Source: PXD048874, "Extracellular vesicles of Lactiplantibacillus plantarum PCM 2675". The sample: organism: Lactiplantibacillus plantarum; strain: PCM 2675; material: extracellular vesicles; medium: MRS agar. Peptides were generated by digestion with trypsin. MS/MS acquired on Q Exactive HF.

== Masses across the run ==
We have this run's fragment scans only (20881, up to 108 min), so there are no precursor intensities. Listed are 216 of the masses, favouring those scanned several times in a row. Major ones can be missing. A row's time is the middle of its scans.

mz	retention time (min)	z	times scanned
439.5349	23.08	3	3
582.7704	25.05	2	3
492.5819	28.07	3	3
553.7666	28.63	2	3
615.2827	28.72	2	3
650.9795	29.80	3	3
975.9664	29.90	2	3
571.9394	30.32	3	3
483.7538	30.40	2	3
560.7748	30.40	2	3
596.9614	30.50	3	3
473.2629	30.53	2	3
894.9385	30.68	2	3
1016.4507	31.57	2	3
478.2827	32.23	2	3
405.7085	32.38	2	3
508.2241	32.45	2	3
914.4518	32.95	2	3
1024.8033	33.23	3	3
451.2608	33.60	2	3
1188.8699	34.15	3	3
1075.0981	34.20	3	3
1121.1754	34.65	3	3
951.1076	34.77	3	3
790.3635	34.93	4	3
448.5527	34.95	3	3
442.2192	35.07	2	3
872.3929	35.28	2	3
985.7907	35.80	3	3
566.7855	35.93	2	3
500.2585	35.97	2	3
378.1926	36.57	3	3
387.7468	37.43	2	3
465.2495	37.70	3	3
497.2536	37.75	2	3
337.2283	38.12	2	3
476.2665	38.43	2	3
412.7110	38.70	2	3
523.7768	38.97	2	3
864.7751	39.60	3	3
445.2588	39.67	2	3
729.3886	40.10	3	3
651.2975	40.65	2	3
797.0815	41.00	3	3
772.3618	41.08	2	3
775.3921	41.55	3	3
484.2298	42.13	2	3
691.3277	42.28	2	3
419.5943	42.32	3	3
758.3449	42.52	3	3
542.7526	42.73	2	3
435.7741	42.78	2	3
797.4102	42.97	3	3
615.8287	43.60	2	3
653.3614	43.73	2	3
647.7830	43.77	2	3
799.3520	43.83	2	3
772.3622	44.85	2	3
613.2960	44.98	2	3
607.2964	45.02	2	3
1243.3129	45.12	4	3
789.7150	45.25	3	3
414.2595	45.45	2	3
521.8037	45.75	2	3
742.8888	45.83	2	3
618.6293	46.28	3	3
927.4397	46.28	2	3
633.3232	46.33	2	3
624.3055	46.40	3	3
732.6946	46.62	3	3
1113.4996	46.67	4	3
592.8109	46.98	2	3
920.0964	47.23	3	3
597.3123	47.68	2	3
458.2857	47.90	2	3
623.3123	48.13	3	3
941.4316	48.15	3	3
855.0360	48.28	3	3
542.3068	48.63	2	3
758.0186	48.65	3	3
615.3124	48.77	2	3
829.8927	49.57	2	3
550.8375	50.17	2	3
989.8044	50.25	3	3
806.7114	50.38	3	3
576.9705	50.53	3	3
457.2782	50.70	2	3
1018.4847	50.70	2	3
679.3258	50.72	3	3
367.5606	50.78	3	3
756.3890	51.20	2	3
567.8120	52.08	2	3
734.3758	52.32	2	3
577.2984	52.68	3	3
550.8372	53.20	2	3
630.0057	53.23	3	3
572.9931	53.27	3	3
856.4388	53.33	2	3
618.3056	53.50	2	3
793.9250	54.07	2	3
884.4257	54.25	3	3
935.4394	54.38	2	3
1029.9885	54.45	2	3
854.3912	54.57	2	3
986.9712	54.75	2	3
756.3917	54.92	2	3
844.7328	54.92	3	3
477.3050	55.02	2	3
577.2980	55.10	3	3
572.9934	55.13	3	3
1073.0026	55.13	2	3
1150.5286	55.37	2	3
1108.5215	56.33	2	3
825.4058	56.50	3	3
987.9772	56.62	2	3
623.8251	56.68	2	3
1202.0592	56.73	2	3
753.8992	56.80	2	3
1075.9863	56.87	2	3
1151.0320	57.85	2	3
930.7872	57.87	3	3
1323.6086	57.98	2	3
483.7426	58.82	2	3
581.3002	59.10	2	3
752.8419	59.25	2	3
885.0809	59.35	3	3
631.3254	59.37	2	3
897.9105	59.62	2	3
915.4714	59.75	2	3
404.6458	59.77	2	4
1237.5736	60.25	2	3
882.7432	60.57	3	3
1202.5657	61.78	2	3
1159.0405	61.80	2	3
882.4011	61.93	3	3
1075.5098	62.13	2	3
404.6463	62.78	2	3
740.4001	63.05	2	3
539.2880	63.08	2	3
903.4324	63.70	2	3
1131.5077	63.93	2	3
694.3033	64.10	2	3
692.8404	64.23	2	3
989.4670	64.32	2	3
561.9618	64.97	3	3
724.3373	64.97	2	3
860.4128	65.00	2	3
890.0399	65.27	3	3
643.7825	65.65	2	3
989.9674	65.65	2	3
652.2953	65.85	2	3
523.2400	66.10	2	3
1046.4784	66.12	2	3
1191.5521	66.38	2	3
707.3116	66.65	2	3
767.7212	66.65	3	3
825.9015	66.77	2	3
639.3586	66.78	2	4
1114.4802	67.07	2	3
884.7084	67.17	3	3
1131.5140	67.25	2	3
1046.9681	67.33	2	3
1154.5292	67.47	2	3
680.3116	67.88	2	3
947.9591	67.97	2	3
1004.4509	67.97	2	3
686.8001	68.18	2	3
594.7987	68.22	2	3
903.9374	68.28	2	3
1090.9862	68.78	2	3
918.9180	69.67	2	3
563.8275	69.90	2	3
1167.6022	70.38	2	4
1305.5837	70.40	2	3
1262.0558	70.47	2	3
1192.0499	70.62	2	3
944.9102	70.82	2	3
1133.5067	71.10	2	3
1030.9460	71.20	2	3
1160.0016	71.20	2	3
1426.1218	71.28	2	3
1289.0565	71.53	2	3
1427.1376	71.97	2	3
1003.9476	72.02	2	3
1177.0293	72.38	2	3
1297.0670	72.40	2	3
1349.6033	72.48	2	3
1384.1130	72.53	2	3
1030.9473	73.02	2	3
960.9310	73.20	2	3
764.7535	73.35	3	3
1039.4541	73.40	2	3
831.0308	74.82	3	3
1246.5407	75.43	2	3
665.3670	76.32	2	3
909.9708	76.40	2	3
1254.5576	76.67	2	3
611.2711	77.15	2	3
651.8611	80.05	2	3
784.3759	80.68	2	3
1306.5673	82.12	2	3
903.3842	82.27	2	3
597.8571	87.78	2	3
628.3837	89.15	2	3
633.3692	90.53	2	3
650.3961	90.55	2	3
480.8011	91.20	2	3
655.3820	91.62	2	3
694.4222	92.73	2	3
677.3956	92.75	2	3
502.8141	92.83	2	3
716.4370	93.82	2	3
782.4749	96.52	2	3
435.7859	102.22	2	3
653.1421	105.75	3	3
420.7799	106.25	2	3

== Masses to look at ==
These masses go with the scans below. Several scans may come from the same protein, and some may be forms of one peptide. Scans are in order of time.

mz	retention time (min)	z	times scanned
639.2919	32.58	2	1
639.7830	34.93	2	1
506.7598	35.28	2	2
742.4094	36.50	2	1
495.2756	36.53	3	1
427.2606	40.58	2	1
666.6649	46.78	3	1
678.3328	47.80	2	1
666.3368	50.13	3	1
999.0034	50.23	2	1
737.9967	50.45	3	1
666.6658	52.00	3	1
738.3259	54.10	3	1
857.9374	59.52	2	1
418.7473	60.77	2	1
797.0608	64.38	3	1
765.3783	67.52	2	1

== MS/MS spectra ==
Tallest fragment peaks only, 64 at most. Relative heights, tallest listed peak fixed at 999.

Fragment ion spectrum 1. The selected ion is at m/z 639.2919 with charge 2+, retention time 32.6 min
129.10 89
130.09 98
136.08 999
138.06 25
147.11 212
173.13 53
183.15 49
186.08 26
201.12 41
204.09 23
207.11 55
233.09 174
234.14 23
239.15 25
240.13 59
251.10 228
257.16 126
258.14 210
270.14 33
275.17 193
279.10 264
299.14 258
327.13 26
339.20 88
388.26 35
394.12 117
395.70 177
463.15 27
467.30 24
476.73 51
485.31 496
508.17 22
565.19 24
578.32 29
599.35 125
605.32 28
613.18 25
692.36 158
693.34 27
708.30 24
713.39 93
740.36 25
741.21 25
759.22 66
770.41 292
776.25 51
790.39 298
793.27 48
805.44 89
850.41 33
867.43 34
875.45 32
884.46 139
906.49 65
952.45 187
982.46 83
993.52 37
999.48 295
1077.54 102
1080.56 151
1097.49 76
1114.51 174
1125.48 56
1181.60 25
Matches:
  YDDNGNNPIQK | almost certain
Source protein: Prophage protein (Lp19_2583, A0A165E1U5, Lactiplantibacillus plantarum)
Peak assignments:
129.10 89 y1-H2O
130.09 98 y1-NH3
136.08 999 Imm-Y
138.06 25 unassigned
147.11 212 y1
173.13 53 unassigned
183.15 49 unassigned
186.08 26 unassigned
201.12 41 unassigned
204.09 23 unassigned
207.11 55 unassigned
233.09 174 unassigned
234.14 23 unassigned
239.15 25 unassigned
240.13 59 unassigned
251.10 228 a2
257.16 126 y2-H2O
258.14 210 y2-NH3
270.14 33 unassigned
275.17 193 y2
279.10 264 b2
299.14 258 unassigned
327.13 26 unassigned
339.20 88 PIQ internal
388.26 35 y3
394.12 117 b3
395.70 177 unassigned
463.15 27 unassigned
467.30 24 y4-H2O
476.73 51 unassigned
485.31 496 y4
508.17 22 b4
565.19 24 b5
578.32 29 unassigned
599.35 125 y5
605.32 28 unassigned
613.18 25 unassigned
692.36 158 unassigned
693.34 27 unassigned
708.30 24 unassigned
713.39 93 y6
740.36 25 unassigned
741.21 25 unassigned
759.22 66 unassigned
770.41 292 y7
776.25 51 b7-NH3
790.39 298 unassigned
793.27 48 b7
805.44 89 unassigned
850.41 33 unassigned
867.43 34 y8-NH3
875.45 32 unassigned
884.46 139 y8
906.49 65 unassigned
952.45 187 unassigned
982.46 83 y9-NH3
993.52 37 unassigned
999.48 295 y9
1077.54 102 unassigned
1080.56 151 unassigned
1097.49 76 y10-NH3
1114.51 174 y10
1125.48 56 unassigned
1181.60 25 unassigned

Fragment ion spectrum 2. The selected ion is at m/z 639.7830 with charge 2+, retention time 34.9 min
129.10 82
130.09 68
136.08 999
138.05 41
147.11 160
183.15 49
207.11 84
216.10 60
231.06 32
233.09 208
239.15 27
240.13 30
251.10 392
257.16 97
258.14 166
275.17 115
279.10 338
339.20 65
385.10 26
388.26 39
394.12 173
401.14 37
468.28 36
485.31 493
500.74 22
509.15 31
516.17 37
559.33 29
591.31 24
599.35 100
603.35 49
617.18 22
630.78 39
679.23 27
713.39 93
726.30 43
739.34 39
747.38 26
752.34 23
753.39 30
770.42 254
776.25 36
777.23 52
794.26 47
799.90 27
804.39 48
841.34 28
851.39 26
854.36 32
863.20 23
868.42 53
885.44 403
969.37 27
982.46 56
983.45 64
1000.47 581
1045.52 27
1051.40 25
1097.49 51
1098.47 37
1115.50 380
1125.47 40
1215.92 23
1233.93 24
Compared with scan 1, this peptide measures about 0.98 Da heavier. Recurring here: that scan's b3, y1, y2, y3, y4, y5, y6 and y7. Moved by the same mass: scan 1's b4 to 509.15, b7 to 794.26, y8 to 885.44, y9 to 1000.47, y10 to 1115.50.
Matches:
  YDDN[+0.9840]GNNPIQK | almost certain
Source protein: Prophage protein (Lp19_2583, A0A165E1U5, Lactiplantibacillus plantarum)
Peak assignments:
129.10 82 y1-H2O
130.09 68 y1-NH3
136.08 999 Imm-Y
138.05 41 unassigned
147.11 160 y1
183.15 49 unassigned
207.11 84 unassigned
216.10 60 unassigned
231.06 32 DD internal
233.09 208 unassigned
239.15 27 unassigned
240.13 30 unassigned
251.10 392 a2
257.16 97 y2-H2O
258.14 166 y2-NH3
275.17 115 y2
279.10 338 b2
339.20 65 PIQ internal
385.10 26 unassigned
388.26 39 y3
394.12 173 b3
401.14 37 N[+0.9840]GNN internal
468.28 36 y4-NH3
485.31 493 y4
500.74 22 y9^2+
509.15 31 b4
516.17 37 unassigned
559.33 29 unassigned
591.31 24 unassigned
599.35 100 y5
603.35 49 unassigned
617.18 22 unassigned
630.78 39 parent-H2O^2+
679.23 27 unassigned
713.39 93 y6
726.30 43 unassigned
739.34 39 unassigned
747.38 26 unassigned
752.34 23 unassigned
753.39 30 y7-NH3
770.42 254 y7
776.25 36 b7-H2O
777.23 52 b7-NH3
794.26 47 b7
799.90 27 unassigned
804.39 48 unassigned
841.34 28 unassigned
851.39 26 unassigned
854.36 32 unassigned
863.20 23 unassigned
868.42 53 y8-NH3
885.44 403 y8
969.37 27 unassigned
982.46 56 y9-H2O
983.45 64 y9-NH3
1000.47 581 y9
1045.52 27 unassigned
1051.40 25 unassigned
1097.49 51 y10-H2O
1098.47 37 y10-NH3
1115.50 380 y10
1125.47 40 unassigned
1215.92 23 unassigned
1233.93 24 unassigned

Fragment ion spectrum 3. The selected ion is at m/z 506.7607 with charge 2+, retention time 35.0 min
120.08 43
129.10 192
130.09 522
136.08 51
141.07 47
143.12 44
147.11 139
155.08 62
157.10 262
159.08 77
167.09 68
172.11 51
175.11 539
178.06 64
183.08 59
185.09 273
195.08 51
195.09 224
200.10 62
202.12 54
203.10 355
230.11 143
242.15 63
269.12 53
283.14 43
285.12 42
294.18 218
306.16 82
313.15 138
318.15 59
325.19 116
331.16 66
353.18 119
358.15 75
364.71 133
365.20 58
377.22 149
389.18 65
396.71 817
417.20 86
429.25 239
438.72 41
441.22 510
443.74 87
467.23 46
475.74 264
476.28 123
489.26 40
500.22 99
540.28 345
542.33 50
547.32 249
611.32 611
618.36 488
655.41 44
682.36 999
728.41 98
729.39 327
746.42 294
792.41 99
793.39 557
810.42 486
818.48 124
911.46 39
Matches:
  TTQAAVM[+15.9949]FK | almost certain
Source protein: Prophage protein (Lp19_2583, A0A165E1U5, Lactiplantibacillus plantarum)
Peak assignments:
120.08 43 Imm-F
129.10 192 y1-H2O
130.09 522 y1-NH3
136.08 51 unassigned
141.07 47 unassigned
143.12 44 unassigned
147.11 139 y1
155.08 62 unassigned
157.10 262 unassigned
159.08 77 unassigned
167.09 68 unassigned
172.11 51 QA-CO internal
175.11 539 a2
178.06 64 unassigned
183.08 59 unassigned
185.09 273 b2-H2O
195.08 51 unassigned
195.09 224 unassigned
200.10 62 QA internal
202.12 54 TQ-CO internal
203.10 355 b2
230.11 143 TQ internal
242.15 63 AAV internal
269.12 53 unassigned
283.14 43 unassigned
285.12 42 unassigned
294.18 218 y2
306.16 82 y5^2+
313.15 138 b3-H2O
318.15 59 AVM[+15.9949] internal
325.19 116 unassigned
331.16 66 b3
353.18 119 unassigned
358.15 75 unassigned
364.71 133 unassigned
365.20 58 unassigned
377.22 149 y3-CH4SO
389.18 65 AAVM[+15.9949] internal
396.71 817 unassigned
417.20 86 unassigned
429.25 239 unassigned
438.72 41 unassigned
441.22 510 y3
443.74 87 unassigned
467.23 46 unassigned
475.74 264 unassigned
476.28 123 y4-CH4SO
489.26 40 unassigned
500.22 99 unassigned
540.28 345 y4
542.33 50 unassigned
547.32 249 y5-CH4SO
611.32 611 y5
618.36 488 y6-CH4SO
655.41 44 unassigned
682.36 999 y6
728.41 98 unassigned
729.39 327 unassigned
746.42 294 y7-CH4SO
792.41 99 unassigned
793.39 557 y7-NH3
810.42 486 y7
818.48 124 unassigned
911.46 39 y8

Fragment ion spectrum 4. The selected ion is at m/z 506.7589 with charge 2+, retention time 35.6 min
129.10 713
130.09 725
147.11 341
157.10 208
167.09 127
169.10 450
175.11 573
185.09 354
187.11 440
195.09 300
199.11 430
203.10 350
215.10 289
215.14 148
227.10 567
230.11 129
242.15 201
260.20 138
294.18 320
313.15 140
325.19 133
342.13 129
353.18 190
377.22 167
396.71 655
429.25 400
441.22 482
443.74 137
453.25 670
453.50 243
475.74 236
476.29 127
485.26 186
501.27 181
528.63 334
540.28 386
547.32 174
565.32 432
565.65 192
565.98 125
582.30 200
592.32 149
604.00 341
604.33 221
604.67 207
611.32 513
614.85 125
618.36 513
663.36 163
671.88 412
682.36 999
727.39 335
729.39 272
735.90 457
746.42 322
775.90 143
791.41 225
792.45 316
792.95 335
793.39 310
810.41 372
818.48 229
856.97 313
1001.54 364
The same precursor as scan 3. Recurring here: scan 3's b2, y1, y2, y3, y4, y5, y6 and y7.
Matches:
  TTQAAVM[+15.9949]FK | almost certain
Source protein: Prophage protein (Lp19_2583, A0A165E1U5, Lactiplantibacillus plantarum)
Peak assignments:
129.10 713 y1-H2O
130.09 725 y1-NH3
147.11 341 y1
157.10 208 unassigned
167.09 127 unassigned
169.10 450 unassigned
175.11 573 a2
185.09 354 b2-H2O
187.11 440 unassigned
195.09 300 unassigned
199.11 430 unassigned
203.10 350 b2
215.10 289 unassigned
215.14 148 unassigned
227.10 567 unassigned
230.11 129 unassigned
242.15 201 AAV internal
260.20 138 unassigned
294.18 320 y2
313.15 140 b3-H2O
325.19 133 unassigned
342.13 129 unassigned
353.18 190 unassigned
377.22 167 y3-CH4SO
396.71 655 unassigned
429.25 400 unassigned
441.22 482 y3
443.74 137 unassigned
453.25 670 unassigned
453.50 243 unassigned
475.74 236 unassigned
476.29 127 y4-CH4SO
485.26 186 unassigned
501.27 181 unassigned
528.63 334 unassigned
540.28 386 y4
547.32 174 y5-CH4SO
565.32 432 unassigned
565.65 192 unassigned
565.98 125 unassigned
582.30 200 unassigned
592.32 149 unassigned
604.00 341 unassigned
604.33 221 unassigned
604.67 207 unassigned
611.32 513 y5
614.85 125 unassigned
618.36 513 y6-CH4SO
663.36 163 unassigned
671.88 412 unassigned
682.36 999 y6
727.39 335 unassigned
729.39 272 unassigned
735.90 457 unassigned
746.42 322 y7-CH4SO
775.90 143 unassigned
791.41 225 unassigned
792.45 316 unassigned
792.95 335 unassigned
793.39 310 y7-NH3
810.41 372 y7
818.48 229 unassigned
856.97 313 unassigned
1001.54 364 unassigned

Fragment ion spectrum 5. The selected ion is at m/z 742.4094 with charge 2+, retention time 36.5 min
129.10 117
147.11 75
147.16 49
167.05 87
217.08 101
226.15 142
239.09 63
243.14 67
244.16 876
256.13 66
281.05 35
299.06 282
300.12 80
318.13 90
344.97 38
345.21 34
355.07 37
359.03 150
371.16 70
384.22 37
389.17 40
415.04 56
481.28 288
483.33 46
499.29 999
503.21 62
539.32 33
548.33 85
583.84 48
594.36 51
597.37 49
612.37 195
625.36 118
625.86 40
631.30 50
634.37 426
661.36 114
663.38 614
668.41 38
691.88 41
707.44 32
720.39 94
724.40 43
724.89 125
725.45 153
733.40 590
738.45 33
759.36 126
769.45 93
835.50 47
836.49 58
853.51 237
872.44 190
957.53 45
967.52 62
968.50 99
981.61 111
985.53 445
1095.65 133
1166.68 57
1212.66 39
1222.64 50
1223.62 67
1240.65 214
Matches:
  TDTANKQLLPGTPK | almost certain
Source protein: Prophage protein (Lp19_2583, A0A165E1U5, Lactiplantibacillus plantarum)
Peak assignments:
129.10 117 y1-H2O
147.11 75 y1
147.16 49 unassigned
167.05 87 unassigned
217.08 101 b2
226.15 142 y2-H2O
239.09 63 unassigned
243.14 67 NK internal
244.16 876 y2
256.13 66 PGT internal
281.05 35 unassigned
299.06 282 unassigned
300.12 80 b3-H2O
318.13 90 b3
344.97 38 unassigned
345.21 34 y3
355.07 37 unassigned
359.03 150 unassigned
371.16 70 b4-H2O
384.22 37 y4-H2O
389.17 40 b4
415.04 56 unassigned
481.28 288 y5-H2O
483.33 46 KQLL internal
499.29 999 y5
503.21 62 b5
539.32 33 y10-H2O^2+
548.33 85 y10^2+
583.84 48 y11^2+
594.36 51 y6-H2O
597.37 49 unassigned
612.37 195 y6
625.36 118 y12-H2O^2+
625.86 40 y12-NH3^2+
631.30 50 b6
634.37 426 y12^2+
661.36 114 unassigned
663.38 614 unassigned
668.41 38 unassigned
691.88 41 y13^2+
707.44 32 y7-H2O
720.39 94 unassigned
724.40 43 unassigned
724.89 125 unassigned
725.45 153 y7
733.40 590 parent-H2O^2+
738.45 33 unassigned
759.36 126 b7
769.45 93 unassigned
835.50 47 y8-H2O
836.49 58 y8-NH3
853.51 237 y8
872.44 190 b8
957.53 45 a9
967.52 62 b9-H2O
968.50 99 b9-NH3
981.61 111 y9
985.53 445 b9
1095.65 133 y10
1166.68 57 y11
1212.66 39 unassigned
1222.64 50 b12-H2O
1223.62 67 b12-NH3
1240.65 214 b12

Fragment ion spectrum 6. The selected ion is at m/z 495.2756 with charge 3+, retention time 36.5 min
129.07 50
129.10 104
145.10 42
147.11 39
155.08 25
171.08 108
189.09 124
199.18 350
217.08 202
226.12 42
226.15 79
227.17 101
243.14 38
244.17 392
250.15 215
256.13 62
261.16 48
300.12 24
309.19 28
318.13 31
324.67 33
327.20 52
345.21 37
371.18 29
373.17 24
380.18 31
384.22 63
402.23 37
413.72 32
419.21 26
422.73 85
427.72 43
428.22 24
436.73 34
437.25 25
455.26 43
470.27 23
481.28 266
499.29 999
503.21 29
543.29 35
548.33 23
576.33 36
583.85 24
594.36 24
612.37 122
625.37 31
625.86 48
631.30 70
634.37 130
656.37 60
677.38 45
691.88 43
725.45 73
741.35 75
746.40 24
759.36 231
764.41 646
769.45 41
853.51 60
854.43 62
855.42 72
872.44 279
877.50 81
Same neutral mass as scan 5, at another charge and at about the same time. Shared peaks include that scan's y5, y6, y7, y8, y10^2+, y11^2+, y12^2+ and y13^2+.
Matches:
  TDTANKQLLPGTPK | almost certain
Source protein: Prophage protein (Lp19_2583, A0A165E1U5, Lactiplantibacillus plantarum)
Peak assignments:
129.07 50 unassigned
129.10 104 y1-H2O
145.10 42 unassigned
147.11 39 y1
155.08 25 PG internal
171.08 108 unassigned
189.09 124 a2
199.18 350 unassigned
217.08 202 b2
226.12 42 unassigned
226.15 79 y2-H2O
227.17 101 unassigned
243.14 38 NK internal
244.17 392 y2
250.15 215 y5^2+
256.13 62 PGT internal
261.16 48 unassigned
300.12 24 b3-H2O
309.19 28 unassigned
318.13 31 b3
324.67 33 unassigned
327.20 52 y3-H2O
345.21 37 y3
371.18 29 b7-H2O^2+
373.17 24 unassigned
380.18 31 b7^2+
384.22 63 y4-H2O
402.23 37 y4
413.72 32 unassigned
419.21 26 unassigned
422.73 85 unassigned
427.72 43 b8-H2O^2+
428.22 24 b8-NH3^2+
436.73 34 b8^2+
437.25 25 unassigned
455.26 43 unassigned
470.27 23 unassigned
481.28 266 y5-H2O
499.29 999 y5
503.21 29 b5
543.29 35 unassigned
548.33 23 y10^2+
576.33 36 unassigned
583.85 24 y11^2+
594.36 24 y6-H2O
612.37 122 y6
625.37 31 y12-H2O^2+
625.86 48 y12-NH3^2+
631.30 70 b6
634.37 130 y12^2+
656.37 60 unassigned
677.38 45 unassigned
691.88 43 y13^2+
725.45 73 y7
741.35 75 b7-H2O
746.40 24 unassigned
759.36 231 b7
764.41 646 unassigned
769.45 41 unassigned
853.51 60 y8
854.43 62 b8-H2O
855.42 72 b8-NH3
872.44 279 b8
877.50 81 unassigned
Likely co-fragmented peptide: IISTTTLNK/2 at m/z 495.80, with b2 227.17, y2 261.16, y5 576.33, y6 677.38, y7 764.41, y8 877.50

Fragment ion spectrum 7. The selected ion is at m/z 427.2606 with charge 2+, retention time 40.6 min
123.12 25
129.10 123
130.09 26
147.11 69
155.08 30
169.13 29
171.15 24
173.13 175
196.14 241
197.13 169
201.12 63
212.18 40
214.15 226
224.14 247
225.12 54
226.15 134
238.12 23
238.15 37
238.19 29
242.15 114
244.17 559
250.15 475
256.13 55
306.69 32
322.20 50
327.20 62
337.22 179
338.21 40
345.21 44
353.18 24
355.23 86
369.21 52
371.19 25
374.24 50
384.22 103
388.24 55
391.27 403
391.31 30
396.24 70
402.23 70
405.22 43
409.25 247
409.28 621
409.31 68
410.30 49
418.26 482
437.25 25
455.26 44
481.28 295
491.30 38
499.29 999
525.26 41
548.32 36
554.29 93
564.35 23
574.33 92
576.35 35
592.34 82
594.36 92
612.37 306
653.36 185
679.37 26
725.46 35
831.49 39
Relative to scan 5, the neutral mass is about 630.30 Da lighter. The peaks in common include that scan's y1, y2, y3, y5, y6 and y7. Shifted by that mass: that scan's b8 to 242.15 (b2 here), b9 to 355.23 (b3 here).
Matches:
  QLLPGTPK | almost certain
Source protein: Prophage protein (Lp19_2583, A0A165E1U5, Lactiplantibacillus plantarum)
Peak assignments:
123.12 25 unassigned
129.10 123 y1-H2O
130.09 26 y1-NH3
147.11 69 y1
155.08 30 PG internal
169.13 29 unassigned
171.15 24 unassigned
173.13 175 unassigned
196.14 241 unassigned
197.13 169 unassigned
201.12 63 unassigned
212.18 40 unassigned
214.15 226 a2
224.14 247 b2-H2O
225.12 54 b2-NH3
226.15 134 y2-H2O
238.12 23 PGT-H2O internal
238.15 37 unassigned
238.19 29 unassigned
242.15 114 b2
244.17 559 y2
250.15 475 y5^2+
256.13 55 PGT internal
306.69 32 y6^2+
322.20 50 unassigned
327.20 62 y3-H2O
337.22 179 b3-H2O
338.21 40 b3-NH3
345.21 44 y3
353.18 24 PGTP internal
355.23 86 b3
369.21 52 LPGT internal
371.19 25 unassigned
374.24 50 unassigned
384.22 103 y4-H2O
388.24 55 unassigned
391.27 403 unassigned
391.31 30 unassigned
396.24 70 unassigned
402.23 70 y4
405.22 43 unassigned
409.25 247 unassigned
409.28 621 unassigned
409.31 68 unassigned
410.30 49 unassigned
418.26 482 parent-H2O^2+
437.25 25 unassigned
455.26 44 unassigned
481.28 295 y5-H2O
491.30 38 b5-H2O
499.29 999 y5
525.26 41 unassigned
548.32 36 unassigned
554.29 93 unassigned
564.35 23 unassigned
574.33 92 unassigned
576.35 35 unassigned
592.34 82 b6-H2O
594.36 92 y6-H2O
612.37 306 y6
653.36 185 unassigned
679.37 26 unassigned
725.46 35 y7
831.49 39 unassigned

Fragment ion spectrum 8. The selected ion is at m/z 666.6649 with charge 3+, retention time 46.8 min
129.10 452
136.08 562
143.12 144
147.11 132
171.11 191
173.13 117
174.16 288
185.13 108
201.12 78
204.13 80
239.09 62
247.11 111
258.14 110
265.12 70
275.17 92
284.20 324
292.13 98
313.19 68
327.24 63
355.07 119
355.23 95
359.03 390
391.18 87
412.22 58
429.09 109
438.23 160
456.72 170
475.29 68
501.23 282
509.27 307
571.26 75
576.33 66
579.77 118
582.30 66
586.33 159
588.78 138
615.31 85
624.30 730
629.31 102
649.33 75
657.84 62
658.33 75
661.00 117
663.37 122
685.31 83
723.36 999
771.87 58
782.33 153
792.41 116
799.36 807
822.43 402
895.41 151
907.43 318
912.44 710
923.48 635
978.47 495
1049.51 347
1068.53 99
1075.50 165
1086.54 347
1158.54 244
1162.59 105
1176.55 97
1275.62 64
Matches:
  KEQDPSNIYTVVN[+0.9840]AYQK | almost certain
Source protein: Prophage protein (Lp19_2583, A0A165E1U5, Lactiplantibacillus plantarum)
Peak assignments:
129.10 452 y1-H2O
136.08 562 Imm-Y
143.12 144 unassigned
147.11 132 y1
171.11 191 unassigned
173.13 117 TV-CO internal
174.16 288 unassigned
185.13 108 unassigned
201.12 78 TV internal
204.13 80 unassigned
239.09 62 unassigned
247.11 111 YT-H2O internal
258.14 110 b2
265.12 70 YT internal
275.17 92 y2
284.20 324 unassigned
292.13 98 YQ internal
313.19 68 unassigned
327.24 63 unassigned
355.07 119 unassigned
355.23 95 unassigned
359.03 390 unassigned
391.18 87 b7-H2O^2+
412.22 58 PSNI internal
429.09 109 unassigned
438.23 160 y3
456.72 170 b8^2+
475.29 68 unassigned
501.23 282 b4
509.27 307 y4
571.26 75 unassigned
576.33 66 unassigned
579.77 118 b10-H2O^2+
582.30 66 unassigned
586.33 159 unassigned
588.78 138 b10^2+
615.31 85 unassigned
624.30 730 y5
629.31 102 b11-H2O^2+
649.33 75 unassigned
657.84 62 unassigned
658.33 75 unassigned
661.00 117 unassigned
663.37 122 unassigned
685.31 83 b6
723.36 999 y6
771.87 58 b14-H2O^2+
782.33 153 b7-NH3
792.41 116 unassigned
799.36 807 b7
822.43 402 y7
895.41 151 b8-NH3
907.43 318 unassigned
912.44 710 b8
923.48 635 y8
978.47 495 unassigned
1049.51 347 unassigned
1068.53 99 y9-H2O
1075.50 165 b9
1086.54 347 y9
1158.54 244 b10-H2O
1162.59 105 unassigned
1176.55 97 b10
1275.62 64 b11

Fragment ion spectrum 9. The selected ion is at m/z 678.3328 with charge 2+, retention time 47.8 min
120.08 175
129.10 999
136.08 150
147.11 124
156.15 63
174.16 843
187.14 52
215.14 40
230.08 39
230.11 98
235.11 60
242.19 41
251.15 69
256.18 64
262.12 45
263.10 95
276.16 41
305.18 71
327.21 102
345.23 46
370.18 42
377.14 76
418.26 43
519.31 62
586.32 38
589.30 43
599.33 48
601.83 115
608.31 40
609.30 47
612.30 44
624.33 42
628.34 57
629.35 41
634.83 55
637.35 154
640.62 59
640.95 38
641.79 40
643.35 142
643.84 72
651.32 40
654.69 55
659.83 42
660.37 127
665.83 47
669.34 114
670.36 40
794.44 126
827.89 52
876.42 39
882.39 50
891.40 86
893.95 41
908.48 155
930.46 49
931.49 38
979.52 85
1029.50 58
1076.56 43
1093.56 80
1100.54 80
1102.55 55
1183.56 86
Matches:
  FN[+0.9840]NANFQTIGTK | highly likely
Source protein: Prophage protein (Lp19_2583, A0A165E1U5, Lactiplantibacillus plantarum)
Peak assignments:
120.08 175 Imm-F
129.10 999 y1-H2O
136.08 150 unassigned
147.11 124 y1
156.15 63 unassigned
174.16 843 unassigned
187.14 52 unassigned
215.14 40 unassigned
230.08 39 unassigned
230.11 98 unassigned
235.11 60 a2
242.19 41 unassigned
251.15 69 unassigned
256.18 64 unassigned
262.12 45 unassigned
263.10 95 b2
276.16 41 unassigned
305.18 71 y3
327.21 102 unassigned
345.23 46 unassigned
370.18 42 unassigned
377.14 76 b3
418.26 43 y4
519.31 62 y5
586.32 38 unassigned
589.30 43 unassigned
599.33 48 unassigned
601.83 115 unassigned
608.31 40 unassigned
609.30 47 unassigned
612.30 44 unassigned
624.33 42 unassigned
628.34 57 unassigned
629.35 41 unassigned
634.83 55 unassigned
637.35 154 unassigned
640.62 59 unassigned
640.95 38 unassigned
641.79 40 unassigned
643.35 142 unassigned
643.84 72 unassigned
651.32 40 unassigned
654.69 55 unassigned
659.83 42 unassigned
660.37 127 unassigned
665.83 47 unassigned
669.34 114 unassigned
670.36 40 unassigned
794.44 126 y7
827.89 52 unassigned
876.42 39 unassigned
882.39 50 unassigned
891.40 86 unassigned
893.95 41 unassigned
908.48 155 y8
930.46 49 unassigned
931.49 38 unassigned
979.52 85 y9
1029.50 58 unassigned
1076.56 43 unassigned
1093.56 80 y10
1100.54 80 unassigned
1102.55 55 unassigned
1183.56 86 unassigned

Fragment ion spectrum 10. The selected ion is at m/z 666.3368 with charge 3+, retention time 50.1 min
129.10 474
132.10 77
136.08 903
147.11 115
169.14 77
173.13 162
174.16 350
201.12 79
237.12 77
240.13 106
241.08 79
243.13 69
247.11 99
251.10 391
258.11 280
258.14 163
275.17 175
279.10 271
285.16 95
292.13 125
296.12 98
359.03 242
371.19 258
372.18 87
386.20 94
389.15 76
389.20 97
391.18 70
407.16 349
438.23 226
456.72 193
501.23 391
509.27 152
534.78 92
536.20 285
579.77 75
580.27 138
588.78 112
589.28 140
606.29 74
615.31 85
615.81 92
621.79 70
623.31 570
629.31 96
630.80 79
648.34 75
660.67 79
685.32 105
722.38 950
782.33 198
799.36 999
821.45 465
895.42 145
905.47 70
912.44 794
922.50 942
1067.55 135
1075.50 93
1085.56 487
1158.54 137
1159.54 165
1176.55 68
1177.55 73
Against scan 8, this peptide measures about 0.98 Da lighter. Shared peaks include that scan's b8^2+, b9, b10, b10^2+, y1, y2, y3 and y4. Shifted by that mass: scan 8's y5 to 623.31, y6 to 722.38, y7 to 821.45, y8 to 922.50, y9 to 1085.56.
Matches:
  KEQDPSNIYTVVNAYQK | almost certain
Source protein: Prophage protein (Lp19_2583, A0A165E1U5, Lactiplantibacillus plantarum)
Peak assignments:
129.10 474 y1-H2O
132.10 77 unassigned
136.08 903 Imm-Y
147.11 115 y1
169.14 77 unassigned
173.13 162 TV-CO internal
174.16 350 unassigned
201.12 79 TV internal
237.12 77 unassigned
240.13 106 b2-H2O
241.08 79 unassigned
243.13 69 unassigned
247.11 99 unassigned
251.10 391 unassigned
258.11 280 EQ internal
258.14 163 b2
275.17 175 y2
279.10 271 unassigned
285.16 95 VNA internal
292.13 125 YQ internal
296.12 98 unassigned
359.03 242 unassigned
371.19 258 unassigned
372.18 87 unassigned
386.20 94 b3
389.15 76 unassigned
389.20 97 unassigned
391.18 70 b7-H2O^2+
407.16 349 unassigned
438.23 226 y3
456.72 193 b8^2+
501.23 391 b4
509.27 152 y4
534.78 92 unassigned
536.20 285 unassigned
579.77 75 b10-H2O^2+
580.27 138 b5-H2O
588.78 112 b10^2+
589.28 140 b10^2+ iso1
606.29 74 y5-NH3
615.31 85 unassigned
615.81 92 unassigned
621.79 70 unassigned
623.31 570 y5
629.31 96 b11-H2O^2+
630.80 79 unassigned
648.34 75 y11-NH3^2+
660.67 79 parent-NH3^3+
685.32 105 b6
722.38 950 y6
782.33 198 b7-NH3
799.36 999 b7
821.45 465 y7
895.42 145 b8-NH3
905.47 70 y8-NH3
912.44 794 b8
922.50 942 y8
1067.55 135 y9-H2O
1075.50 93 b9
1085.56 487 y9
1158.54 137 b10-H2O
1159.54 165 b10-H2O iso1
1176.55 68 b10
1177.55 73 b10 iso1

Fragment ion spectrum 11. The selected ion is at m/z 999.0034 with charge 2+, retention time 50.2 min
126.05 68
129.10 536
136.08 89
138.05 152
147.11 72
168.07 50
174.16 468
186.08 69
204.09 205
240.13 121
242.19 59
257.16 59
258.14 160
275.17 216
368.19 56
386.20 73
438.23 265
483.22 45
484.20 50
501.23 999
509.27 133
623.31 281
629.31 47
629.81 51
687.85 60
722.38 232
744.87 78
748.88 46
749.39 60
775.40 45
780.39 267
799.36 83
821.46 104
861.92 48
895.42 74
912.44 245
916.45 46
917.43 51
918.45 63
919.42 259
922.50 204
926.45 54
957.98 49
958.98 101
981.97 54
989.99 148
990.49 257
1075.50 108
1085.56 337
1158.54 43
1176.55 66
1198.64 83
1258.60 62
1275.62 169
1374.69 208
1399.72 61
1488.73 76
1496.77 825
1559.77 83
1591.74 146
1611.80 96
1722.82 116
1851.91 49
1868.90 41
Same neutral mass as scan 10, in a different charge state and at about the same time. The peaks in common include that scan's y2, y3, y4, y5, y6, y7, y8 and y9.
Matches:
  KEQDPSNIYTVVNAYQK | almost certain
Source protein: Prophage protein (Lp19_2583, A0A165E1U5, Lactiplantibacillus plantarum)
Peak assignments:
126.05 68 unassigned
129.10 536 y1-H2O
136.08 89 Imm-Y
138.05 152 unassigned
147.11 72 y1
168.07 50 unassigned
174.16 468 unassigned
186.08 69 unassigned
204.09 205 unassigned
240.13 121 b2-H2O
242.19 59 unassigned
257.16 59 y2-H2O
258.14 160 b2
275.17 216 y2
368.19 56 b3-H2O
386.20 73 b3
438.23 265 y3
483.22 45 b4-H2O
484.20 50 b4-NH3
501.23 999 b4
509.27 133 y4
623.31 281 y5
629.31 47 b11-H2O^2+
629.81 51 b11-H2O^2+ iso1
687.85 60 b12^2+
722.38 232 y6
744.87 78 b13^2+
748.88 46 y13^2+
749.39 60 y13^2+ iso1
775.40 45 unassigned
780.39 267 b14^2+
799.36 83 b7
821.46 104 y7
861.92 48 b15^2+
895.42 74 b8-NH3
912.44 245 b8
916.45 46 unassigned
917.43 51 b16-NH3^2+
918.45 63 unassigned
919.42 259 unassigned
922.50 204 y8
926.45 54 unassigned
957.98 49 unassigned
958.98 101 unassigned
981.97 54 unassigned
989.99 148 parent-H2O^2+
990.49 257 parent-NH3^2+
1075.50 108 b9
1085.56 337 y9
1158.54 43 b10-H2O
1176.55 66 b10
1198.64 83 y10
1258.60 62 b11-NH3
1275.62 169 b11
1374.69 208 b12
1399.72 61 y12
1488.73 76 b13
1496.77 825 y13
1559.77 83 b14
1591.74 146 unassigned
1611.80 96 y14
1722.82 116 b15
1851.91 49 unassigned
1868.90 41 y16

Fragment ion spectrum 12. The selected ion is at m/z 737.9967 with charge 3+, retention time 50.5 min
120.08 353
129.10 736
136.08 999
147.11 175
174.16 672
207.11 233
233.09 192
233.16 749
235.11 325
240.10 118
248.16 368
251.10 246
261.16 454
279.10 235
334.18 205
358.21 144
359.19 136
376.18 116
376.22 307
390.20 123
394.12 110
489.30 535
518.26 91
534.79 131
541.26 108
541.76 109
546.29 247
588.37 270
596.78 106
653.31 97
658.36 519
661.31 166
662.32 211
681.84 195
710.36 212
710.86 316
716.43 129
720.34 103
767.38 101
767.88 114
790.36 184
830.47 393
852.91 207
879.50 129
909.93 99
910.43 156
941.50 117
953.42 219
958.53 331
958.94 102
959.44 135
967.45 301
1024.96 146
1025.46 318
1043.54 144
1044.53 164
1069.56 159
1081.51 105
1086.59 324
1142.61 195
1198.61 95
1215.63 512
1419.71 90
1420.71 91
Against scan 1, this peptide measures about 934.40 Da heavier. Recurring here: that scan's b2, b3 and y1. Moved by the same mass: scan 1's y4 to 1419.71 (y12 here).
Matches:
  YDDNGNNPIQKYEDGLNDK | almost certain
Source protein: Prophage protein (Lp19_2583, A0A165E1U5, Lactiplantibacillus plantarum)
Peak assignments:
120.08 353 unassigned
129.10 736 y1-H2O
136.08 999 Imm-Y
147.11 175 y1
174.16 672 unassigned
207.11 233 unassigned
233.09 192 unassigned
233.16 749 unassigned
235.11 325 unassigned
240.10 118 unassigned
248.16 368 unassigned
251.10 246 a2
261.16 454 unassigned
279.10 235 b2
334.18 205 unassigned
358.21 144 unassigned
359.19 136 unassigned
376.18 116 y3
376.22 307 unassigned
390.20 123 unassigned
394.12 110 b3
489.30 535 unassigned
518.26 91 unassigned
534.79 131 unassigned
541.26 108 y9^2+
541.76 109 y9^2+ iso1
546.29 247 y5
588.37 270 unassigned
596.78 106 y10-NH3^2+
653.31 97 unassigned
658.36 519 unassigned
661.31 166 y6
662.32 211 unassigned
681.84 195 unassigned
710.36 212 y12^2+
710.86 316 y12^2+ iso1
716.43 129 unassigned
720.34 103 unassigned
767.38 101 y13^2+
767.88 114 y13^2+ iso1
790.36 184 y7
830.47 393 unassigned
852.91 207 y15^2+
879.50 129 unassigned
909.93 99 y16^2+
910.43 156 y16^2+ iso1
941.50 117 unassigned
953.42 219 y8
958.53 331 unassigned
958.94 102 y17-NH3^2+
959.44 135 y17-NH3^2+ iso1
967.45 301 y17^2+
1024.96 146 y18^2+
1025.46 318 y18^2+ iso1
1043.54 144 unassigned
1044.53 164 unassigned
1069.56 159 unassigned
1081.51 105 y9
1086.59 324 unassigned
1142.61 195 unassigned
1198.61 95 unassigned
1215.63 512 unassigned
1419.71 90 y12
1420.71 91 y12 iso1
Likely co-fragmented peptide: FLEQQNQVLQTK/2 at m/z 738.40, with y2 248.16, b2 261.16, y3 376.22, b3 390.20, y4 489.30, b4 518.26, y5 588.37, y6 716.43, y7 830.47, y8 958.53, y9 1086.59, y10 1215.63

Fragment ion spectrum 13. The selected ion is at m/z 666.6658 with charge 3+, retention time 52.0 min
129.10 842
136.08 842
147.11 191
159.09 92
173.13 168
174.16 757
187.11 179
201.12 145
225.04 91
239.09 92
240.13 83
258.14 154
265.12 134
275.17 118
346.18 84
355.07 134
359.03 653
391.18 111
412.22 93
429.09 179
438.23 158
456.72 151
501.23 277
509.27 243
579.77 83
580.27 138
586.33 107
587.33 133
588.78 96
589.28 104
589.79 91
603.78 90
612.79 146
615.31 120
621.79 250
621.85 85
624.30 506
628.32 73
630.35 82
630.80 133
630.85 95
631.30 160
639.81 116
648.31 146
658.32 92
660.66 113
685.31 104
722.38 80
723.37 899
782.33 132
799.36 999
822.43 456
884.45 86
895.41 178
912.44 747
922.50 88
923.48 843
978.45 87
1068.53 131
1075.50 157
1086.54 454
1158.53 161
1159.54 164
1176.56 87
The same precursor as scan 8, but 5 min later. Recurring here: scan 8's y2, y3, y4, y5, y6, y7, y8 and y9.
Matches:
  KEQDPSNIYTVVN[+0.9840]AYQK | almost certain
Source protein: Prophage protein (Lp19_2583, A0A165E1U5, Lactiplantibacillus plantarum)
Peak assignments:
129.10 842 y1-H2O
136.08 842 Imm-Y
147.11 191 y1
159.09 92 unassigned
173.13 168 TV-CO internal
174.16 757 unassigned
187.11 179 unassigned
201.12 145 TV internal
225.04 91 unassigned
239.09 92 unassigned
240.13 83 b2-H2O
258.14 154 b2
265.12 134 YT internal
275.17 118 y2
346.18 84 unassigned
355.07 134 unassigned
359.03 653 unassigned
391.18 111 b7-H2O^2+
412.22 93 PSNI internal
429.09 179 unassigned
438.23 158 y3
456.72 151 b8^2+
501.23 277 b4
509.27 243 y4
579.77 83 b10-H2O^2+
580.27 138 b5-H2O
586.33 107 unassigned
587.33 133 unassigned
588.78 96 b10^2+
589.28 104 b10^2+ iso1
589.79 91 unassigned
603.78 90 unassigned
612.79 146 unassigned
615.31 120 unassigned
621.79 250 unassigned
621.85 85 unassigned
624.30 506 y5
628.32 73 unassigned
630.35 82 unassigned
630.80 133 unassigned
630.85 95 unassigned
631.30 160 unassigned
639.81 116 unassigned
648.31 146 unassigned
658.32 92 unassigned
660.66 113 parent-H2O^3+
685.31 104 b6
722.38 80 unassigned
723.37 899 y6
782.33 132 b7-NH3
799.36 999 b7
822.43 456 y7
884.45 86 a8
895.41 178 b8-NH3
912.44 747 b8
922.50 88 unassigned
923.48 843 y8
978.45 87 unassigned
1068.53 131 y9-H2O
1075.50 157 b9
1086.54 454 y9
1158.53 161 b10-H2O
1159.54 164 b10-H2O iso1
1176.56 87 unassigned

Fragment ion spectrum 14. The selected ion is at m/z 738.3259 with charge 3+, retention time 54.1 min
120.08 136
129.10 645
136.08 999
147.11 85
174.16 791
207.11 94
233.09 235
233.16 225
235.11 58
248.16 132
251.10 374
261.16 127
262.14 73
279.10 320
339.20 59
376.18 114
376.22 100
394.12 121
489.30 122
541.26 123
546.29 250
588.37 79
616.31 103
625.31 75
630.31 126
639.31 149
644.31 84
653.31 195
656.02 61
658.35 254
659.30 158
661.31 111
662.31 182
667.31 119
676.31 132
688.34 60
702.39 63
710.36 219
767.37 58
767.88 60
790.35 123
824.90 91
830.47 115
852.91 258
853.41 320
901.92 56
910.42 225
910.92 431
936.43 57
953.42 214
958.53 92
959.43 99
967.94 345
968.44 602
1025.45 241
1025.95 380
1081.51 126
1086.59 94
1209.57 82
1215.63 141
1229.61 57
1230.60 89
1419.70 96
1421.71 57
Compared with scan 12, this peptide measures about 0.99 Da heavier. Recurring here: scan 12's y7, y8, y9, y9^2+, y12, y12^2+, y13^2+ and y15^2+. Moved by the same mass, divided by the ion's charge: that scan's y16^2+ to 910.42, y17^2+ to 967.94, y18^2+ to 1025.45.
Matches:
  YDDN[+0.9840]GNNPIQKYEDGLNDK | more likely than not
  YDDNGN[+0.9840]NPIQKYEDGLNDK | less likely
  YDDNGNN[+0.9840]PIQKYEDGLNDK | less likely
Source protein: Prophage protein (Lp19_2583, A0A165E1U5, Lactiplantibacillus plantarum)
Peak assignments (first sequence):
120.08 136 unassigned
129.10 645 y1-H2O
136.08 999 Imm-Y
147.11 85 y1
174.16 791 unassigned
207.11 94 unassigned
233.09 235 unassigned
233.16 225 unassigned
235.11 58 unassigned
248.16 132 unassigned
251.10 374 a2
261.16 127 unassigned
262.14 73 y2
279.10 320 b2
339.20 59 PIQ internal
376.18 114 y3
376.22 100 unassigned
394.12 121 b3
489.30 122 unassigned
541.26 123 y9^2+
546.29 250 y5
588.37 79 unassigned
616.31 103 unassigned
625.31 75 unassigned
630.31 126 unassigned
639.31 149 unassigned
644.31 84 unassigned
653.31 195 unassigned
656.02 61 unassigned
658.35 254 unassigned
659.30 158 unassigned
661.31 111 y6
662.31 182 unassigned
667.31 119 unassigned
676.31 132 unassigned
688.34 60 unassigned
702.39 63 unassigned
710.36 219 y12^2+
767.37 58 y13^2+
767.88 60 y13^2+ iso1
790.35 123 y7
824.90 91 unassigned
830.47 115 unassigned
852.91 258 y15^2+
853.41 320 y15^2+ iso1
901.92 56 y16-NH3^2+
910.42 225 y16^2+
910.92 431 y16^2+ iso1
936.43 57 unassigned
953.42 214 y8
958.53 92 unassigned
959.43 99 y17-NH3^2+
967.94 345 y17^2+
968.44 602 y17^2+ iso1
1025.45 241 y18^2+
1025.95 380 y18^2+ iso1
1081.51 126 y9
1086.59 94 unassigned
1209.57 82 y10
1215.63 141 unassigned
1229.61 57 unassigned
1230.60 89 unassigned
1419.70 96 y12
1421.71 57 unassigned

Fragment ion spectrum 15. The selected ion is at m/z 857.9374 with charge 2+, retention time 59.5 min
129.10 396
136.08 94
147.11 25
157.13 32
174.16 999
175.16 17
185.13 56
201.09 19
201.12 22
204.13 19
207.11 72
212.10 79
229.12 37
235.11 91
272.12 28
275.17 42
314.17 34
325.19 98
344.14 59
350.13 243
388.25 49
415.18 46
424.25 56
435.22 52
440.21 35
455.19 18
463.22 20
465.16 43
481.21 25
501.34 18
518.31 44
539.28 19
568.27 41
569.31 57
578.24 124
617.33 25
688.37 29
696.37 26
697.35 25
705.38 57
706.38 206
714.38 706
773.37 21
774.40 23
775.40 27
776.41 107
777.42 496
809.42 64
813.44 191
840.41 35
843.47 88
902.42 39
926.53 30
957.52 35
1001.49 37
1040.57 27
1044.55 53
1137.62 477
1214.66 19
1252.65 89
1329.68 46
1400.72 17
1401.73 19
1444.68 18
Matches:
  YADLDPNIVPGGENLK | almost certain
Source protein: 2,3-bisphosphoglycerate-dependent phosphoglycerate mutase 2 (gpmA2, Q88T35, Lactiplantibacillus plantarum)
Peak assignments:
129.10 396 y1-H2O
136.08 94 Imm-Y
147.11 25 y1
157.13 32 unassigned
174.16 999 unassigned
175.16 17 unassigned
185.13 56 unassigned
201.09 19 unassigned
201.12 22 DL-CO internal
204.13 19 unassigned
207.11 72 a2
212.10 79 PN internal
229.12 37 DL internal
235.11 91 b2
272.12 28 unassigned
275.17 42 unassigned
314.17 34 unassigned
325.19 98 PNI internal
344.14 59 DLD internal
350.13 243 b3
388.25 49 unassigned
415.18 46 ADLD internal
424.25 56 PNIV internal
435.22 52 a4
440.21 35 LDPN internal
455.19 18 PGGEN internal
463.22 20 b4
465.16 43 unassigned
481.21 25 unassigned
501.34 18 unassigned
518.31 44 unassigned
539.28 19 unassigned
568.27 41 PGGENL internal
569.31 57 y11^2+
578.24 124 b5
617.33 25 y6
688.37 29 unassigned
696.37 26 y7-H2O
697.35 25 y7-NH3
705.38 57 unassigned
706.38 206 unassigned
714.38 706 y7
773.37 21 unassigned
774.40 23 unassigned
775.40 27 unassigned
776.41 107 unassigned
777.42 496 unassigned
809.42 64 unassigned
813.44 191 y8
840.41 35 unassigned
843.47 88 unassigned
902.42 39 b8
926.53 30 y9
957.52 35 unassigned
1001.49 37 b9
1040.57 27 y10
1044.55 53 unassigned
1137.62 477 y11
1214.66 19 unassigned
1252.65 89 y12
1329.68 46 unassigned
1400.72 17 unassigned
1401.73 19 unassigned
1444.68 18 unassigned

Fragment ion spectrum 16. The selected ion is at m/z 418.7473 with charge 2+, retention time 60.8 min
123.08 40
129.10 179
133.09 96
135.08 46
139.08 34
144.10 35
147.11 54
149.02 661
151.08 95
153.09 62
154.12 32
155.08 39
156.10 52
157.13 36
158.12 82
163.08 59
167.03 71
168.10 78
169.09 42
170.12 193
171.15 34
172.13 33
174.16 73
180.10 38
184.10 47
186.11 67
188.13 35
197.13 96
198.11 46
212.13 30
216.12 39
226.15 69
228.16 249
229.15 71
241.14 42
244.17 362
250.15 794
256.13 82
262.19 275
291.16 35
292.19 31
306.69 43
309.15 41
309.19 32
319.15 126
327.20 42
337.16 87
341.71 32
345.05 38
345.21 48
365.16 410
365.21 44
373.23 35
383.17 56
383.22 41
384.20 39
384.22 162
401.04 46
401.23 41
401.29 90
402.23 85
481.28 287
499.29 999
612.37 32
Against scan 7, the neutral mass is about 17.03 Da lighter. The peaks in common include scan 7's y1, y2, y3, y4, y5, y5^2+, y6 and y6^2+.
Matches:
  [-17.0265]-QLLPGTPK | almost certain
Source protein: Prophage protein (Lp19_2583, A0A165E1U5, Lactiplantibacillus plantarum)
Peak assignments:
123.08 40 unassigned
129.10 179 y1-H2O
133.09 96 unassigned
135.08 46 unassigned
139.08 34 unassigned
144.10 35 unassigned
147.11 54 y1
149.02 661 unassigned
151.08 95 unassigned
153.09 62 unassigned
154.12 32 unassigned
155.08 39 PG internal
156.10 52 unassigned
157.13 36 unassigned
158.12 82 unassigned
163.08 59 unassigned
167.03 71 unassigned
168.10 78 unassigned
169.09 42 unassigned
170.12 193 unassigned
171.15 34 unassigned
172.13 33 unassigned
174.16 73 unassigned
180.10 38 unassigned
184.10 47 unassigned
186.11 67 unassigned
188.13 35 unassigned
197.13 96 a2
198.11 46 unassigned
212.13 30 unassigned
216.12 39 unassigned
226.15 69 y2-H2O
228.16 249 unassigned
229.15 71 unassigned
241.14 42 y5-H2O^2+
244.17 362 y2
250.15 794 y5^2+
256.13 82 PGT internal
262.19 275 unassigned
291.16 35 unassigned
292.19 31 unassigned
306.69 43 y6^2+
309.15 41 unassigned
309.19 32 unassigned
319.15 126 unassigned
327.20 42 y3-H2O
337.16 87 unassigned
341.71 32 unassigned
345.05 38 unassigned
345.21 48 y3
365.16 410 unassigned
365.21 44 unassigned
373.23 35 unassigned
383.17 56 unassigned
383.22 41 unassigned
384.20 39 unassigned
384.22 162 y4-H2O
401.04 46 unassigned
401.23 41 unassigned
401.29 90 unassigned
402.23 85 y4
481.28 287 y5-H2O
499.29 999 y5
612.37 32 y6

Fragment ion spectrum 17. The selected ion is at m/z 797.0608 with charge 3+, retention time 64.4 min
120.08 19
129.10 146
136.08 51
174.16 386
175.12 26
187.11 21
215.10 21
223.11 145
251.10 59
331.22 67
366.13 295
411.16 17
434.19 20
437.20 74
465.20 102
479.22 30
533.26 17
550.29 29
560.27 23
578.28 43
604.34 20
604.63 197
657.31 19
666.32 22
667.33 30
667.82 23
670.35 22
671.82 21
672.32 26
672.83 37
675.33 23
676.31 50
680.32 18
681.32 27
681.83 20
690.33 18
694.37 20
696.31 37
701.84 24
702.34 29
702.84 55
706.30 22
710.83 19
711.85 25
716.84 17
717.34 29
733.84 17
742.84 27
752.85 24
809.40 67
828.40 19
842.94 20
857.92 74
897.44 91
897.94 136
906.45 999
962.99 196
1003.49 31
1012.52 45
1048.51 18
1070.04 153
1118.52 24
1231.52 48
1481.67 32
Matches:
  SYDVLPPLLSADDEGSAVNDRR | almost certain
Source protein: 2,3-bisphosphoglycerate-dependent phosphoglycerate mutase 2 (gpmA2, Q88T35, Lactiplantibacillus plantarum)
Peak assignments:
120.08 19 unassigned
129.10 146 unassigned
136.08 51 Imm-Y
174.16 386 unassigned
175.12 26 y1
187.11 21 DV-CO internal
215.10 21 DV internal
223.11 145 a2
251.10 59 b2
331.22 67 y2
366.13 295 b3
411.16 17 unassigned
434.19 20 unassigned
437.20 74 a4
465.20 102 b4
479.22 30 unassigned
533.26 17 unassigned
550.29 29 a5
560.27 23 b5-H2O
578.28 43 b5
604.34 20 unassigned
604.63 197 unassigned
657.31 19 unassigned
666.32 22 unassigned
667.33 30 unassigned
667.82 23 unassigned
670.35 22 unassigned
671.82 21 unassigned
672.32 26 unassigned
672.83 37 unassigned
675.33 23 unassigned
676.31 50 unassigned
680.32 18 unassigned
681.32 27 unassigned
681.83 20 unassigned
690.33 18 unassigned
694.37 20 unassigned
696.31 37 y13^2+
701.84 24 unassigned
702.34 29 unassigned
702.84 55 unassigned
706.30 22 unassigned
710.83 19 unassigned
711.85 25 unassigned
716.84 17 unassigned
717.34 29 unassigned
733.84 17 unassigned
742.84 27 unassigned
752.85 24 y14^2+
809.40 67 y15^2+
828.40 19 unassigned
842.94 20 unassigned
857.92 74 y16^2+
897.44 91 y17-H2O^2+
897.94 136 y17-NH3^2+
906.45 999 y17^2+
962.99 196 y18^2+
1003.49 31 y9
1012.52 45 y19^2+
1048.51 18 unassigned
1070.04 153 y20^2+
1118.52 24 y10
1231.52 48 unassigned
1481.67 32 unassigned

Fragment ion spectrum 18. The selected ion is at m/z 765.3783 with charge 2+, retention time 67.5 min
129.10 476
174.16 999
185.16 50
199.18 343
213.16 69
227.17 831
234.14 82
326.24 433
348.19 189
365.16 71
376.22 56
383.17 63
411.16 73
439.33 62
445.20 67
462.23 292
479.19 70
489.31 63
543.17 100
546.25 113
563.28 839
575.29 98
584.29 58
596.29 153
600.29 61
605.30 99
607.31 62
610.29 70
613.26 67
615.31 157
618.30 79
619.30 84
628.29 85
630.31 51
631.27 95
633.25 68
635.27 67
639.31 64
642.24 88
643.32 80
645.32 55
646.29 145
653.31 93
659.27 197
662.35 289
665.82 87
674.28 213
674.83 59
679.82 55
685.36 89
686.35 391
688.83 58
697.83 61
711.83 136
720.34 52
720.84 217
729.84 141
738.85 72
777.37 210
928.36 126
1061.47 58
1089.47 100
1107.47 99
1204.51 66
Matches:
  ILVLYC[+47.9847]DVTNNSK | highly likely
Source protein: Prophage protein (Lp19_2583, A0A165E1U5, Lactiplantibacillus plantarum)
Peak assignments:
129.10 476 y1-H2O
174.16 999 unassigned
185.16 50 unassigned
199.18 343 a2
213.16 69 unassigned
227.17 831 b2
234.14 82 y2
326.24 433 b3
348.19 189 y3
365.16 71 unassigned
376.22 56 VLY internal
383.17 63 unassigned
411.16 73 unassigned
439.33 62 b4
445.20 67 y4-NH3
462.23 292 y4
479.19 70 unassigned
489.31 63 LVLY internal
543.17 100 LYC[+47.9847]D internal
546.25 113 y5-NH3
563.28 839 y5
575.29 98 unassigned
584.29 58 unassigned
596.29 153 unassigned
600.29 61 unassigned
605.30 99 unassigned
607.31 62 unassigned
610.29 70 unassigned
613.26 67 unassigned
615.31 157 unassigned
618.30 79 unassigned
619.30 84 unassigned
628.29 85 unassigned
630.31 51 unassigned
631.27 95 unassigned
633.25 68 unassigned
635.27 67 unassigned
639.31 64 unassigned
642.24 88 unassigned
643.32 80 unassigned
645.32 55 y6-NH3
646.29 145 unassigned
653.31 93 unassigned
659.27 197 unassigned
662.35 289 y6
665.82 87 unassigned
674.28 213 unassigned
674.83 59 unassigned
679.82 55 unassigned
685.36 89 unassigned
686.35 391 unassigned
688.83 58 unassigned
697.83 61 unassigned
711.83 136 unassigned
720.34 52 unassigned
720.84 217 unassigned
729.84 141 unassigned
738.85 72 unassigned
777.37 210 y7
928.36 126 y8
1061.47 58 unassigned
1089.47 100 unassigned
1107.47 99 unassigned
1204.51 66 y10

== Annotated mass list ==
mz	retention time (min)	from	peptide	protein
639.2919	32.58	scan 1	YDDNGNNPIQK	Prophage protein (A0A165E1U5)
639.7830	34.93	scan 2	YDDN[+0.9840]GNNPIQK	Prophage protein (A0A165E1U5)
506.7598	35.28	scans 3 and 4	TTQAAVM[+15.9949]FK	Prophage protein (A0A165E1U5)
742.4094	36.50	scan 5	TDTANKQLLPGTPK	Prophage protein (A0A165E1U5)
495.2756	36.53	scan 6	TDTANKQLLPGTPK	Prophage protein (A0A165E1U5)
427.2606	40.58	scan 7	QLLPGTPK	Prophage protein (A0A165E1U5)
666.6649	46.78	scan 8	KEQDPSNIYTVVN[+0.9840]AYQK	Prophage protein (A0A165E1U5)
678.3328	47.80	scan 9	FN[+0.9840]NANFQTIGTK	Prophage protein (A0A165E1U5)
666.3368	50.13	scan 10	KEQDPSNIYTVVNAYQK	Prophage protein (A0A165E1U5)
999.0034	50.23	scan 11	KEQDPSNIYTVVNAYQK	Prophage protein (A0A165E1U5)
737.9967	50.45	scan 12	YDDNGNNPIQKYEDGLNDK	Prophage protein (A0A165E1U5)
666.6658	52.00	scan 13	KEQDPSNIYTVVN[+0.9840]AYQK	Prophage protein (A0A165E1U5)
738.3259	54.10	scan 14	YDDN[+0.9840]GNNPIQKYEDGLNDK (site uncertain)	Prophage protein (A0A165E1U5)
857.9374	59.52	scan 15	YADLDPNIVPGGENLK	gpmA2
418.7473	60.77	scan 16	[-17.0265]-QLLPGTPK	Prophage protein (A0A165E1U5)
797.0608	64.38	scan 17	SYDVLPPLLSADDEGSAVNDRR	gpmA2
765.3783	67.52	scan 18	ILVLYC[+47.9847]DVTNNSK	Prophage protein (A0A165E1U5)

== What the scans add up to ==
- Scans 1, 2, 3, 4, 5, 6, 7, 8, 9, 10, 11, 12, 13, 14, 16 and 18: 8 peptides of Prophage protein (Lp19_2583, A0A165E1U5, Lactiplantibacillus plantarum). These scans cover residues 83-145, 151-159 and 170-181 of its 186 residues.
- Scans 15 and 17: 2 peptides of 2,3-bisphosphoglycerate-dependent phosphoglycerate mutase 2 (gpmA2, Q88T35, Lactiplantibacillus plantarum). These scans cover residues 116-153 of its 230 residues.